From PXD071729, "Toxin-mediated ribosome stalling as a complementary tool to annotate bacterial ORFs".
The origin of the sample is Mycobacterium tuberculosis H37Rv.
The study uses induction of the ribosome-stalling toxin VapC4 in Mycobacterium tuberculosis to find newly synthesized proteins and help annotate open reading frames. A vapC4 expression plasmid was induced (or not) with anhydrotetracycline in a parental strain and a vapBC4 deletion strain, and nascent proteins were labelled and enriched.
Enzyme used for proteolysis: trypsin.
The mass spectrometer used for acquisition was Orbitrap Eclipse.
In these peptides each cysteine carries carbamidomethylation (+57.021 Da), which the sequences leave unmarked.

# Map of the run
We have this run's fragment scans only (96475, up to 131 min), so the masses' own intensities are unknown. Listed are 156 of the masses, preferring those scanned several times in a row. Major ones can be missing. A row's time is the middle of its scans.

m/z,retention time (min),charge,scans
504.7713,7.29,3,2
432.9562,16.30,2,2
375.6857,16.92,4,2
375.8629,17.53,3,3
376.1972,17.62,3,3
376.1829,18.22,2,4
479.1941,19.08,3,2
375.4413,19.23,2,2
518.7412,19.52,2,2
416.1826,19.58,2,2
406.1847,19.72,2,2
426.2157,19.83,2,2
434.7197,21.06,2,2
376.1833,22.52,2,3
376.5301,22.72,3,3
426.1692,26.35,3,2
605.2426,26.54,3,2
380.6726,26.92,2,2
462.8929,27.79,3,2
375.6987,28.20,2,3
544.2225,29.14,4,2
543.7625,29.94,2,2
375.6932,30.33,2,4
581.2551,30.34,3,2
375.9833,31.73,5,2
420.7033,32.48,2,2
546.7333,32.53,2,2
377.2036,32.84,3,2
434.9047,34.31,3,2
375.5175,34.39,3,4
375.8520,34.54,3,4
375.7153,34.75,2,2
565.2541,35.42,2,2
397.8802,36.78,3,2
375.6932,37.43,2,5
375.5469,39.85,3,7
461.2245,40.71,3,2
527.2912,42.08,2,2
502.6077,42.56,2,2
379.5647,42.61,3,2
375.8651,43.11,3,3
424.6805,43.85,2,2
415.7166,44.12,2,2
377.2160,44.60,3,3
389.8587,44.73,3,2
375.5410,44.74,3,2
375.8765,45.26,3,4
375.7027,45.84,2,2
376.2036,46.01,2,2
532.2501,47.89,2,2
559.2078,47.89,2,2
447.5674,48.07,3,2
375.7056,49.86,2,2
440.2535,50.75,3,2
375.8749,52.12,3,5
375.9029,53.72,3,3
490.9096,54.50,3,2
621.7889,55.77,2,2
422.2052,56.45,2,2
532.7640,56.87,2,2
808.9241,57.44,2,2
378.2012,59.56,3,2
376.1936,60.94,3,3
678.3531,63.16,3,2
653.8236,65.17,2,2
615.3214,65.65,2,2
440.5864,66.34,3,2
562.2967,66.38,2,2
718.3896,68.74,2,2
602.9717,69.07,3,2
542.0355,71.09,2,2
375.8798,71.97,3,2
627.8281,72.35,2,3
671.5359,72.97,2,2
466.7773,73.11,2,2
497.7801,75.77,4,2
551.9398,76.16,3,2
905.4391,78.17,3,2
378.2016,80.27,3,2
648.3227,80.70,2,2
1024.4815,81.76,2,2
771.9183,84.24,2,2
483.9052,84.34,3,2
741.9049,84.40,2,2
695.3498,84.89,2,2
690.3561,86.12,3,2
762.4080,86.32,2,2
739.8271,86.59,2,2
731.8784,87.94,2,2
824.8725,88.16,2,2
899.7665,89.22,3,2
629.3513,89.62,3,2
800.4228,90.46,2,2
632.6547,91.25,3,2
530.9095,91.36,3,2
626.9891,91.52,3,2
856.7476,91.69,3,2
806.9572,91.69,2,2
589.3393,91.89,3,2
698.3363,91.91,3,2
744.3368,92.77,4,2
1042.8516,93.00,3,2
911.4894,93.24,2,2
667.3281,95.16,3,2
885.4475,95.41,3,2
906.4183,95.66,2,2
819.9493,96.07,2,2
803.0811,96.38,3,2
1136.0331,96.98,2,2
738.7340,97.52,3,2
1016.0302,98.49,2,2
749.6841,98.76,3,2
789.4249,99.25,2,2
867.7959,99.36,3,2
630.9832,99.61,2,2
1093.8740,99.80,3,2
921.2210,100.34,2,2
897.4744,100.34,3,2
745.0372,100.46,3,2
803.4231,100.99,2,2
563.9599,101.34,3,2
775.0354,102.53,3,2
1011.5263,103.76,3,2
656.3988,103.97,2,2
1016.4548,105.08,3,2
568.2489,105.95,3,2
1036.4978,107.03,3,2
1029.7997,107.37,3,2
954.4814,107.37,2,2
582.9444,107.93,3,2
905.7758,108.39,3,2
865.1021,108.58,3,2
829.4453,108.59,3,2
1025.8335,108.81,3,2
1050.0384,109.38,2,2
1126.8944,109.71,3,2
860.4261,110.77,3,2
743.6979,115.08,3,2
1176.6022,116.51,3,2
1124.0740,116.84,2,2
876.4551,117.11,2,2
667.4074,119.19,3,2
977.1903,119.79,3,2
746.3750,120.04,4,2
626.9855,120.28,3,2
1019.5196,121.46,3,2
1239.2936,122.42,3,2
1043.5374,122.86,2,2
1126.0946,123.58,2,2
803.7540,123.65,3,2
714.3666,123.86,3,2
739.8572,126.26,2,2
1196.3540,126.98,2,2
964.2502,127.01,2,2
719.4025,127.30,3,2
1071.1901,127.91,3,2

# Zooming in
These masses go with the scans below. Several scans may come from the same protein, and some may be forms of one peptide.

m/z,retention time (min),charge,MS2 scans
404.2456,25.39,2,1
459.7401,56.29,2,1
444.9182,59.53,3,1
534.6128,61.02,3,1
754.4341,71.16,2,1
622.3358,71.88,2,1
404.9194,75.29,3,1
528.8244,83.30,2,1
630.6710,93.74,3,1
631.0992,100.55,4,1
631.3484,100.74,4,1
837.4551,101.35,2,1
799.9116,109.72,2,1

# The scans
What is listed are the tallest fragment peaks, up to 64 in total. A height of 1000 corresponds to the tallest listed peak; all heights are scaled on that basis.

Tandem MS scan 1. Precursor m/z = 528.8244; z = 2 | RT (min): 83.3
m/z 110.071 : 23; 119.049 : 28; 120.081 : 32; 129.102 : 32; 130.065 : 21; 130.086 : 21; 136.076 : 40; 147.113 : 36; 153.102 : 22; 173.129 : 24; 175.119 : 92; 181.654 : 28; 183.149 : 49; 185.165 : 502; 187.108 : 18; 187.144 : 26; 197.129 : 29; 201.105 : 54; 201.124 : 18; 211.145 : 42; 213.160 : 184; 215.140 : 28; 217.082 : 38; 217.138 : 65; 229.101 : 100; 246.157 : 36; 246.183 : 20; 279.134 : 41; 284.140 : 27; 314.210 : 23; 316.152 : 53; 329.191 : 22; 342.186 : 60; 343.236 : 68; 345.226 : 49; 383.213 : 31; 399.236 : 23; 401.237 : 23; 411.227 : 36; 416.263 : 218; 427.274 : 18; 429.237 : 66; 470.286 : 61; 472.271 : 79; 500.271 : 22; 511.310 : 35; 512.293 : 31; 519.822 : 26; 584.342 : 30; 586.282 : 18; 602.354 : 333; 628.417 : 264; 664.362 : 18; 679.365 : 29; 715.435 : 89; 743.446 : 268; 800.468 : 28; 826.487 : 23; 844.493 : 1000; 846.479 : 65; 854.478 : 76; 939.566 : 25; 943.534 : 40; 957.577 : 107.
Ranking: {"VLTDVLAVAR": "99%"}
Peak identities:
* 175.119 = y1
* 185.165 = a2
* 187.144 = int. LT-CO
* 197.129 = int. LT-H2O
* 213.160 = b2
* 215.140 = int. LT
* 217.082 = int. TD
* 246.157 = y2
* 314.210 = b3
* 316.152 = int. TDV
* 345.226 = y3
* 399.236 = y4-NH3
* 411.227 = b4-H2O
* 416.263 = y4
* 429.237 = b4
* 470.286 = y9-H2O++
* 519.822 = parent-H2O++
* 628.417 = y6
* 743.446 = y7
* 826.487 = y8-H2O
* 844.493 = y8
* 939.566 = y9-H2O
* 957.577 = y9
Another precursor seems to contribute: LPMIPGTSLK/2 at m/z 528.81, with y1 147.113, b2 211.145, b3 342.186, y6 602.354, y7 715.435, y8 846.479, y9 943.534

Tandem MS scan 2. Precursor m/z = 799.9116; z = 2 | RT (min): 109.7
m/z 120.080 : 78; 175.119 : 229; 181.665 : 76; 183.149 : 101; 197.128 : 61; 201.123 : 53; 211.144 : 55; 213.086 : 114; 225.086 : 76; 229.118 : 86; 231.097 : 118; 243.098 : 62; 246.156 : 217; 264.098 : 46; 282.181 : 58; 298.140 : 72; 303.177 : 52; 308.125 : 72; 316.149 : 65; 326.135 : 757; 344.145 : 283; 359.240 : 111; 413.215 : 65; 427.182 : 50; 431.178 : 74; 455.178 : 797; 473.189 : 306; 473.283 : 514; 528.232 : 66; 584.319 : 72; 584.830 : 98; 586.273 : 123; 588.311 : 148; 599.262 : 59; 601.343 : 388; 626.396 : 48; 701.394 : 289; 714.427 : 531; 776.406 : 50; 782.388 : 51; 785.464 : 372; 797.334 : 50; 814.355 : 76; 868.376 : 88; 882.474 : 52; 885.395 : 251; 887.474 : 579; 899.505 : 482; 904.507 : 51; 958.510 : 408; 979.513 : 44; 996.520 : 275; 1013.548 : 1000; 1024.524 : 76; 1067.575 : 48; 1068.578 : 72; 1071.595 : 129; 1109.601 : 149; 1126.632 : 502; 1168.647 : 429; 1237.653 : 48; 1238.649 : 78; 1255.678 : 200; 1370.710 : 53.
Ranking: {"IDDSPLAWLDAVQR": "99%"}
Peak identities:
* 175.119 = y1
* 201.123 = a2
* 229.118 = b2
* 282.181 = int. PLA
* 303.177 = y2
* 316.149 = a3
* 326.135 = b3-H2O
* 344.145 = b3
* 431.178 = b4
* 473.283 = y4
* 528.232 = b5
* 584.830 = y10++
* 588.311 = y5
* 701.394 = y6
* 887.474 = y7
* 958.510 = y8
* 1071.595 = y9
* 1168.647 = y10
* 1238.649 = y11-NH3
* 1255.678 = y11
* 1370.710 = y12

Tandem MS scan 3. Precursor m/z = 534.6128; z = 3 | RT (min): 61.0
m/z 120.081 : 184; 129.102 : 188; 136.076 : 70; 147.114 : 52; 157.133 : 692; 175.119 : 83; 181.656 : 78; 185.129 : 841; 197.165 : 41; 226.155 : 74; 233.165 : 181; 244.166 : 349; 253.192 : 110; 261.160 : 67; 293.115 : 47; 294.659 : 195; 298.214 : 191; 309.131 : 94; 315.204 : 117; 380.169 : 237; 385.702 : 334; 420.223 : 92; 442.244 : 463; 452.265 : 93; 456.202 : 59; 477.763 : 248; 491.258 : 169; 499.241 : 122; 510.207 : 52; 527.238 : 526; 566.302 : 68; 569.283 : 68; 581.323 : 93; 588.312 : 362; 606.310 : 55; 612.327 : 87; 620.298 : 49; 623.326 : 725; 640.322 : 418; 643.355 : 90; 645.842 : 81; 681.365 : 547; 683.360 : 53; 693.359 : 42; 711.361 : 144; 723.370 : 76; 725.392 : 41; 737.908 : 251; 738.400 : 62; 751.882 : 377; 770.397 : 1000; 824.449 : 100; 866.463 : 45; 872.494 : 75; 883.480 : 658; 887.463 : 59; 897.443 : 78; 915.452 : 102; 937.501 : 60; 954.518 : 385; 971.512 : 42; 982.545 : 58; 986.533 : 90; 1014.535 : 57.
Ranking: {"VGCFRPPTVPAGTSR": "99%"}
Peak identities:
* 120.081 = Imm-F
* 129.102 = a2
* 175.119 = y1
* 294.659 = y6++
* 420.223 = y4
* 491.258 = y5
* 588.312 = y6
* 620.298 = b5
* 643.355 = y12++
* 723.370 = y13++
* 751.882 = y14++
* 887.463 = a8
* 897.443 = b8-H2O
* 915.452 = b8
Another precursor seems to contribute: IALFGNHAPK/2 at m/z 534.30, with y1 147.114, b2 185.129, y2 244.166, b3 298.214, y3 315.204, y4 452.265, y5 566.302, y6 623.326, y7 770.397, b8 824.449, y8 883.480, y9 954.518

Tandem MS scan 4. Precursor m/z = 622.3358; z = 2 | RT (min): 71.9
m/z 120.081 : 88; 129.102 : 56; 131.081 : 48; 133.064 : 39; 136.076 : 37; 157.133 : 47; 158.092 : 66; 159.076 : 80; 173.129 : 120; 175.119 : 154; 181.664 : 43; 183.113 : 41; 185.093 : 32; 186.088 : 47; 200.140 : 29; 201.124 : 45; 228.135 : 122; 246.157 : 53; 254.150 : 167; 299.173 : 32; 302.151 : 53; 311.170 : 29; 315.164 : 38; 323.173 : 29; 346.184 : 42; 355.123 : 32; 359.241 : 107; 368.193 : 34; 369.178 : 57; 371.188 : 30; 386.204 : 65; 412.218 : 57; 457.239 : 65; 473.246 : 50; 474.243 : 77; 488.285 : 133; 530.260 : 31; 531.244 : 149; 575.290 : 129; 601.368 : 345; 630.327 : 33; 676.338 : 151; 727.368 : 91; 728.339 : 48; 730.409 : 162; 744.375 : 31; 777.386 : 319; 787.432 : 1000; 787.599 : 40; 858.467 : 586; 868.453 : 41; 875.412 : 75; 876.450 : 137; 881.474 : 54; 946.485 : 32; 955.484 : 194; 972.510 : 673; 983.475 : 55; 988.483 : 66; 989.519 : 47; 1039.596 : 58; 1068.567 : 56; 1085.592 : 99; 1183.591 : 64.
Ranking: {"ASLNAGELELAR": "99%"}
Peak identities:
* 131.081 = a2
* 158.092 = y1-NH3
* 159.076 = b2
* 173.129 = int. SL-CO
* 175.119 = y1
* 183.113 = int. SL-H2O
* 186.088 = int. NA
* 200.140 = int. LN-CO
* 201.124 = int. SL
* 228.135 = int. LN
* 246.157 = y2
* 254.150 = b3-H2O
* 299.173 = int. LNA
* 315.164 = int. SLN
* 359.241 = y3
* 368.193 = b4-H2O
* 369.178 = b4-NH3
* 386.204 = b4
* 457.239 = b5
* 488.285 = y4
* 601.368 = y5
* 730.409 = y6
* 787.432 = y7
* 858.467 = y8
* 955.484 = y9-NH3
* 972.510 = y9
* 1068.567 = y10-NH3
* 1085.592 = y10

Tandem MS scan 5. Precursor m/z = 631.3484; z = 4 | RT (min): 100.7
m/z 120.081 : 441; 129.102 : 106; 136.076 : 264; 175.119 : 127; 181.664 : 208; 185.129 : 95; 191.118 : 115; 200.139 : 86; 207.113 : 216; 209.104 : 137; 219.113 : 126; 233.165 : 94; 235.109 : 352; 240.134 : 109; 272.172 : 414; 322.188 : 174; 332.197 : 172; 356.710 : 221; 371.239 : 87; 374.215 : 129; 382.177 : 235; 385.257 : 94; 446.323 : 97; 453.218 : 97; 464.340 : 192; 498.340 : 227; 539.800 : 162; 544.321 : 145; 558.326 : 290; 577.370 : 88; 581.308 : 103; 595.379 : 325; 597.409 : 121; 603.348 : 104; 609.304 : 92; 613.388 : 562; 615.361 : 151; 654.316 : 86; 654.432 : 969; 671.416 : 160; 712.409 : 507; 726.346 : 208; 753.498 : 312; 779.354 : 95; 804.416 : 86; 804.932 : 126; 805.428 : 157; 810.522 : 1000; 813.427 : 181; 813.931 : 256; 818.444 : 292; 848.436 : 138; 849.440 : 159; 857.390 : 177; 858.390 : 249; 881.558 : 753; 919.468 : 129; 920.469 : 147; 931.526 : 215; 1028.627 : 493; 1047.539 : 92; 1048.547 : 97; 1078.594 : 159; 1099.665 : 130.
Ranking: {"AHLIDAARPFIFDTGLAPAAVGAAR selected as M+1": "90%"}
Peak identities:
* 120.081 = Imm-F
* 175.119 = y1
* 209.104 = b2
* 322.188 = b3
* 356.710 = y8++
* 374.215 = y4
* 544.321 = y6
* 603.348 = b11++
* 615.361 = y7
* 712.409 = y8
* 804.416 = b15-H2O++
* 813.427 = b15++
* 813.931 = b15++ 13C

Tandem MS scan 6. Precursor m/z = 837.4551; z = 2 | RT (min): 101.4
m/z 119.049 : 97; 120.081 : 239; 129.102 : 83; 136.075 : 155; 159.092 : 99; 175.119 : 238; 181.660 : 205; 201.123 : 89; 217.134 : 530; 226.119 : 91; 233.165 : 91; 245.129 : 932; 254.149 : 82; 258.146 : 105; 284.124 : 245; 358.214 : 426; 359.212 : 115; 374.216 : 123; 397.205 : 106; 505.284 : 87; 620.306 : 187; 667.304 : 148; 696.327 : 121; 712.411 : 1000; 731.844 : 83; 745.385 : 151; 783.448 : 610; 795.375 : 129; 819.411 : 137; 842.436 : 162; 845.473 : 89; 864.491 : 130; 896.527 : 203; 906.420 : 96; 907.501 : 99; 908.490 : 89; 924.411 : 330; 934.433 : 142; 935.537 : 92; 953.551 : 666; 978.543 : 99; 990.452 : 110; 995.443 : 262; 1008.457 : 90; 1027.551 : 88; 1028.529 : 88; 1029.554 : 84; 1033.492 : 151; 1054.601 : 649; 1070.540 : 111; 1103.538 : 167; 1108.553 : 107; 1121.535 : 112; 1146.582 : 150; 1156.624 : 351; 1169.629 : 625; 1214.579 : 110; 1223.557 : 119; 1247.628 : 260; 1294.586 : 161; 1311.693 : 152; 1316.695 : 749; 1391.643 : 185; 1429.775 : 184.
Ranking: {"PFIFDTGLAPAAVGAAR": "99%"}
Peak identities:
* 120.081 = Imm-F
* 175.119 = y1
* 217.134 = a2
* 245.129 = b2
* 358.214 = b3
* 374.216 = y4
* 505.284 = b4
* 620.306 = b5
* 712.411 = y8
* 783.448 = y9
* 896.527 = y10
* 953.551 = y11
* 1054.601 = y12
* 1169.629 = y13
* 1316.695 = y14
* 1429.775 = y15

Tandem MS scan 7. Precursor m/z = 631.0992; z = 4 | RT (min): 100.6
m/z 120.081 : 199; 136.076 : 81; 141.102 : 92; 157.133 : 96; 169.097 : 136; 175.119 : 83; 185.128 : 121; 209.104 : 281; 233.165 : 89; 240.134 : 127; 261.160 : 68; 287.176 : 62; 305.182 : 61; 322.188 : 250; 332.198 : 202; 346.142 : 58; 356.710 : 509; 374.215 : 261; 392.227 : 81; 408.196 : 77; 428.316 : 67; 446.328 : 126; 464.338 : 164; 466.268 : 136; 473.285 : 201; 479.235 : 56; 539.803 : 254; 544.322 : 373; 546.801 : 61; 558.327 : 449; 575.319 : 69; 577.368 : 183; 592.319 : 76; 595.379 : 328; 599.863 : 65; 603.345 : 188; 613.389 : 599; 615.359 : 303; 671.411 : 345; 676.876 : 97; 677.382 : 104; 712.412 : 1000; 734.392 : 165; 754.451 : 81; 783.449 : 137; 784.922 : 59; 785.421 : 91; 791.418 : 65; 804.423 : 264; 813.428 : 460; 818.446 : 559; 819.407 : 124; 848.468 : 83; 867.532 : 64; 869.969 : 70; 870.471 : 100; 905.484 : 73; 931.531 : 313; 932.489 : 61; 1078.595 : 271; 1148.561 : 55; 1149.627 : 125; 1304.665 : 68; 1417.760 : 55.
Compared with scan 6, this peptide measures about 847.47 Da heavier. The peaks in common include scan 6's y1, y4, y8 and y9.
Ranking: {"AHLIDAARPFIFDTGLAPAAVGAAR": "99%"}
Peak identities:
* 120.081 = Imm-F
* 141.102 = int. AP-CO
* 169.097 = int. AP
* 175.119 = y1
* 209.104 = b2
* 233.165 = int. FI-CO
* 240.134 = int. APA
* 261.160 = int. FI
* 322.188 = b3
* 356.710 = y8++
* 374.215 = y4
* 392.227 = y9++
* 473.285 = y5
* 544.322 = y6
* 546.801 = b10++
* 603.345 = b11++
* 615.359 = y7
* 676.876 = b12++
* 677.382 = b12++ 13C
* 712.412 = y8
* 734.392 = b13++
* 783.449 = y9
* 784.922 = b14++
* 785.421 = b14++ 13C
* 804.423 = b15-H2O++
* 813.428 = b15++
* 848.468 = b8
* 869.969 = b16++
* 870.471 = b16++ 13C
* 905.484 = b17++
Another precursor seems to contribute: IAFLM[Oxidation]LPGVGTK/2 at m/z 631.86, with b2 185.128, y3 305.182, b3 332.198, y6 558.327, b5 592.319, y7 671.411, y8 818.446, y9 931.531, y10 1078.595

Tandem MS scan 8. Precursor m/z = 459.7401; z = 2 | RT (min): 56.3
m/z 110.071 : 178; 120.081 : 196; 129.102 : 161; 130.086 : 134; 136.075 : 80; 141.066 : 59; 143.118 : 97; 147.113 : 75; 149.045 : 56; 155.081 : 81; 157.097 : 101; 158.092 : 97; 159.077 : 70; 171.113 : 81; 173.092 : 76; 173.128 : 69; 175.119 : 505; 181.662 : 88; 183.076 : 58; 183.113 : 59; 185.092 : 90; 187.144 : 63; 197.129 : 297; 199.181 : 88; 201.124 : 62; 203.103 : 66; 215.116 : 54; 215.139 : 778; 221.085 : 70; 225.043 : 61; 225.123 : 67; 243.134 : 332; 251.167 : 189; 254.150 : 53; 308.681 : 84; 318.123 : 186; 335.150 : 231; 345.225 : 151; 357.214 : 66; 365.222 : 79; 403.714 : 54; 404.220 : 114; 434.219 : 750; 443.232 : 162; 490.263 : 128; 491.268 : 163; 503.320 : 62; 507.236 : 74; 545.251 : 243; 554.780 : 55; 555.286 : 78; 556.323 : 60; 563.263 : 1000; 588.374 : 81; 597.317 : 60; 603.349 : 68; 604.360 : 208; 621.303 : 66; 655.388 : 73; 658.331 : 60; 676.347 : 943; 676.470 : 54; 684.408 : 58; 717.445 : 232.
Ranking: {"ELLEVCR": "99%"}
Peak identities:
* 158.092 = y1-NH3
* 175.119 = y1
* 215.139 = a2
* 225.123 = b2-H2O
* 243.134 = b2
* 318.123 = y2-NH3
* 335.150 = y2
* 434.219 = y3
* 545.251 = y4-H2O
* 563.263 = y4
* 658.331 = y5-H2O
* 676.347 = y5

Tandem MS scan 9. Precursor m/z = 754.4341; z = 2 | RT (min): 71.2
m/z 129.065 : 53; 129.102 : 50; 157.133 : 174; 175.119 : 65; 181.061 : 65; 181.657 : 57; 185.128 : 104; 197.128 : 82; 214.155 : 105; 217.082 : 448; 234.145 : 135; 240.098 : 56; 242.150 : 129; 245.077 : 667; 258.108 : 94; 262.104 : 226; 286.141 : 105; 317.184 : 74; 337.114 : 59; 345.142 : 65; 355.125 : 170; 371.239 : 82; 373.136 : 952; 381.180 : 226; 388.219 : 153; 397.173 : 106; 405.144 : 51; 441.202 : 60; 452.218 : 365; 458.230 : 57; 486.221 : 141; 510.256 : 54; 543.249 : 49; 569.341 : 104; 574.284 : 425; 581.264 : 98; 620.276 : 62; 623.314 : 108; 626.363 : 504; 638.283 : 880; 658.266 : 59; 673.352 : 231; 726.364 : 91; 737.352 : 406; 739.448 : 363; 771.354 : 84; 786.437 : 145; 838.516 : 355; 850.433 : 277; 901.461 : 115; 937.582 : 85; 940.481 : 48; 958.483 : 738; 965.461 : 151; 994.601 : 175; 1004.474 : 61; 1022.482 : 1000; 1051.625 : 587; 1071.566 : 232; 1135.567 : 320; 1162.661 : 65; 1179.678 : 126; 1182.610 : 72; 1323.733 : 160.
Ranking: {"ALGSQGGVVLGPTPVR": "99%"}
Peak identities:
* 157.133 = a2
* 175.119 = y1
* 185.128 = b2
* 214.155 = a3
* 242.150 = b3
* 371.239 = y3
* 569.341 = y5
* 626.363 = y6
* 739.448 = y7
* 838.516 = y8
* 937.582 = y9
* 994.601 = y10
* 1051.625 = y11
* 1162.661 = y12-NH3
* 1179.678 = y12
* 1323.733 = y14
Another precursor seems to contribute: DEQIGDLVGEAM[Oxidation]SK/2 at m/z 754.35, with y2 234.145, b2 245.077, b3 373.136, y3 381.180, y4 452.218, b4 486.221, y5 581.264, y6 638.283, b6 658.266, y7 737.352, b7 771.354, y8 850.433, y9 965.461, y10 1022.482, y11 1135.567

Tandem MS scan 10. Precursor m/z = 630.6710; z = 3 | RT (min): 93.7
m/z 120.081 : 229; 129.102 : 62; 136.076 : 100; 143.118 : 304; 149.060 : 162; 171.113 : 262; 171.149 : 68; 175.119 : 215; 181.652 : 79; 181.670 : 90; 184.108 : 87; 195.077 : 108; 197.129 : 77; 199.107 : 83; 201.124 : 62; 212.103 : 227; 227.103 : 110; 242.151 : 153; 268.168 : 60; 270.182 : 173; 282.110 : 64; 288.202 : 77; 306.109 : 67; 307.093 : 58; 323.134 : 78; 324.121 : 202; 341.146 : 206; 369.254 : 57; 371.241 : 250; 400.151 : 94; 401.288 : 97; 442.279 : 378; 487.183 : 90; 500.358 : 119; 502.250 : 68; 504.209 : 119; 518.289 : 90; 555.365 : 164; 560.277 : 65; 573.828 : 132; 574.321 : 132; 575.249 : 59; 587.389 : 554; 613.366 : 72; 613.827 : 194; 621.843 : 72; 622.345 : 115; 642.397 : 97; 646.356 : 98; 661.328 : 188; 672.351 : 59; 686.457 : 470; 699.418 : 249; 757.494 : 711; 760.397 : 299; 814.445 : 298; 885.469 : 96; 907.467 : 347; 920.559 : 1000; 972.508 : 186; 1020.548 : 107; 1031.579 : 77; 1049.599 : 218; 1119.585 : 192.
Ranking: {"AVVVTDSVFSADGSLAPVR": "99%"}
Peak identities:
* 120.081 = Imm-F
* 143.118 = a2
* 171.113 = b2
* 175.119 = y1
* 268.168 = int. APV
* 270.182 = b3
* 369.254 = b4
* 371.241 = y3
* 442.279 = y4
* 555.365 = y5
* 642.397 = y6
* 672.351 = b7
* 699.418 = y7
* 814.445 = y8
* 885.469 = y9
* 972.508 = y10
* 1119.585 = y11

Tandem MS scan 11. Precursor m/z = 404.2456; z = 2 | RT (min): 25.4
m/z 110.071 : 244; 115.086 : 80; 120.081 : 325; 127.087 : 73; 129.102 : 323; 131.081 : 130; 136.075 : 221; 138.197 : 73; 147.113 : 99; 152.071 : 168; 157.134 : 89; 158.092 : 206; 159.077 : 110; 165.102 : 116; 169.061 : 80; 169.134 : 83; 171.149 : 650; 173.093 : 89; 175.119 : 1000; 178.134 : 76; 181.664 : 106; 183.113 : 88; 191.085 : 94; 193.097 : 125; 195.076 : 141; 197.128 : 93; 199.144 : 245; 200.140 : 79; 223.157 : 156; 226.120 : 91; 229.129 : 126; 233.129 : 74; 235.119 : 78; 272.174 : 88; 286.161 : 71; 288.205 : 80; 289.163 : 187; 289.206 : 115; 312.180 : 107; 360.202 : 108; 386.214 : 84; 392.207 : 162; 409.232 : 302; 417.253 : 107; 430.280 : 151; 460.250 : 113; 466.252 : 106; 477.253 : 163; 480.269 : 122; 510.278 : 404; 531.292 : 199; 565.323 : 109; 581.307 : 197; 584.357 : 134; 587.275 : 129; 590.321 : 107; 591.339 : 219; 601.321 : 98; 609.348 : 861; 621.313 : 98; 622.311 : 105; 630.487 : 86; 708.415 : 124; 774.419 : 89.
Ranking: {"VVVTPHR": "99%"}
Peak identities:
* 110.071 = Imm-H
* 158.092 = y1-NH3
* 171.149 = a2
* 175.119 = y1
* 199.144 = b2
* 235.119 = int. PH
* 312.180 = y2
* 392.207 = y3-NH3
* 409.232 = y3
* 510.278 = y4
* 591.339 = y5-H2O
* 609.348 = y5
* 708.415 = y6

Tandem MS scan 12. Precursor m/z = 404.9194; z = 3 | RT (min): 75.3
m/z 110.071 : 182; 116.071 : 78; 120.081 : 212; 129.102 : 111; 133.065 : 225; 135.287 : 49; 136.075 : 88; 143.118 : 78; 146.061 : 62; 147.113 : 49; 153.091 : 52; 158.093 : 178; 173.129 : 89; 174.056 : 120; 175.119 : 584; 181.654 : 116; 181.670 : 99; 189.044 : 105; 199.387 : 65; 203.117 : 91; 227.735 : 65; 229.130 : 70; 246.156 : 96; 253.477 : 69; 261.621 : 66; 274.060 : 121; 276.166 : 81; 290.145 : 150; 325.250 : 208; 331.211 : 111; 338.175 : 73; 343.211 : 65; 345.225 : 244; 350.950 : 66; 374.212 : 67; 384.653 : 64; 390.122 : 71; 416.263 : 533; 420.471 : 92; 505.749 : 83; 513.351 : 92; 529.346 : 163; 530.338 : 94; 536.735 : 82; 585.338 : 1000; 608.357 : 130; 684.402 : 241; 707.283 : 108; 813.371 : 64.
Relative to scan 1, this peptide measures about 156.10 Da heavier. The peaks in common include that scan's y1, y2, y3 and y4. Shifted by that mass: scan 1's b4 to 585.338 (b5 here).
Ranking: {"RVLTDVLAVAR": "99%"}
Peak identities:
* 120.081 = b2-NH3++
* 158.093 = y1-NH3
* 175.119 = y1
* 229.130 = y2-NH3
* 246.156 = y2
* 345.225 = y3
* 416.263 = y4
* 529.346 = y5
* 585.338 = b5
* 684.402 = b6

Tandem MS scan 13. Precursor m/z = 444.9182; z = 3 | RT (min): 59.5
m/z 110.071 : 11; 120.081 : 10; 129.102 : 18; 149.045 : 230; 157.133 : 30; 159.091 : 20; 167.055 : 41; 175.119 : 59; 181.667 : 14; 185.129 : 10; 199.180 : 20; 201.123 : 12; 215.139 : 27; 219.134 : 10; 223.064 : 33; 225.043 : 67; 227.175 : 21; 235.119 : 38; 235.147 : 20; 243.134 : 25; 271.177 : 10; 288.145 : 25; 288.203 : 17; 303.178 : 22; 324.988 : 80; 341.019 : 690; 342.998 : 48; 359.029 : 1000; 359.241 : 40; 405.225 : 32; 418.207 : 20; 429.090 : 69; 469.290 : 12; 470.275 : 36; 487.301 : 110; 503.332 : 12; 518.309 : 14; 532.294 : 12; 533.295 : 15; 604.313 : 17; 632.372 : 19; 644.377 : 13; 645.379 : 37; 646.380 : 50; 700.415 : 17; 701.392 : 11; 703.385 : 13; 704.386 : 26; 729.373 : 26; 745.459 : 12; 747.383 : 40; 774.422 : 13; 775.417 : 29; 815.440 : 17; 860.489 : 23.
Ranking: {"HPAVIDGGVQALR": "90%"}
Peak identities:
* 110.071 = Imm-H
* 175.119 = y1
* 235.119 = b2
* 271.177 = y2-NH3
* 288.145 = b3-H2O
* 288.203 = y2
* 359.241 = y3
* 405.225 = b4
* 469.290 = y4-H2O
* 470.275 = y4-NH3
* 487.301 = y4
* 518.309 = b5
* 700.415 = y7
* 729.373 = b8-H2O
* 747.383 = b8
* 815.440 = y8
Another precursor seems to contribute: AASGWDIETVKR/3 at m/z 444.90, with y4 503.332, y5 632.372, y6 745.459, y7 860.489

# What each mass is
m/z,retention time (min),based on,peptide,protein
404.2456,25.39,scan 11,VVVTPHR,bioF1
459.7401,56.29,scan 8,ELLEVCR,bioF1
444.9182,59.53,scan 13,HPAVIDGGVQALR,bioF1
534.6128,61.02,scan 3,VGCFRPPTVPAGTSR,bioF1
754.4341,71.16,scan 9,ALGSQGGVVLGPTPVR,bioF1
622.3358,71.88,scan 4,ASLNAGELELAR,bioF1
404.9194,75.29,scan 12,RVLTDVLAVAR,bioF1
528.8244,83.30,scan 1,VLTDVLAVAR,bioF1
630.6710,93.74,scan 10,AVVVTDSVFSADGSLAPVR,bioF1
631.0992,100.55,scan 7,AHLIDAARPFIFDTGLAPAAVGAAR,bioF1
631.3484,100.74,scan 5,AHLIDAARPFIFDTGLAPAAVGAAR selected as M+1,bioF1
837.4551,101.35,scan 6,PFIFDTGLAPAAVGAAR,bioF1
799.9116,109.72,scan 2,IDDSPLAWLDAVQR,bioF1

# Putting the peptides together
- Scans 1, 2, 3, 4, 5, 6, 7, 8, 9, 10, 11, 12 and 13: 12 peptides of 8-amino-7-oxononanoate synthase 1 (bioF1, P9WQ87). These scans cover residues 9-22, 56-68, 148-154, 171-196, 240-280, 342-356 and 363-385 of its 386 residues.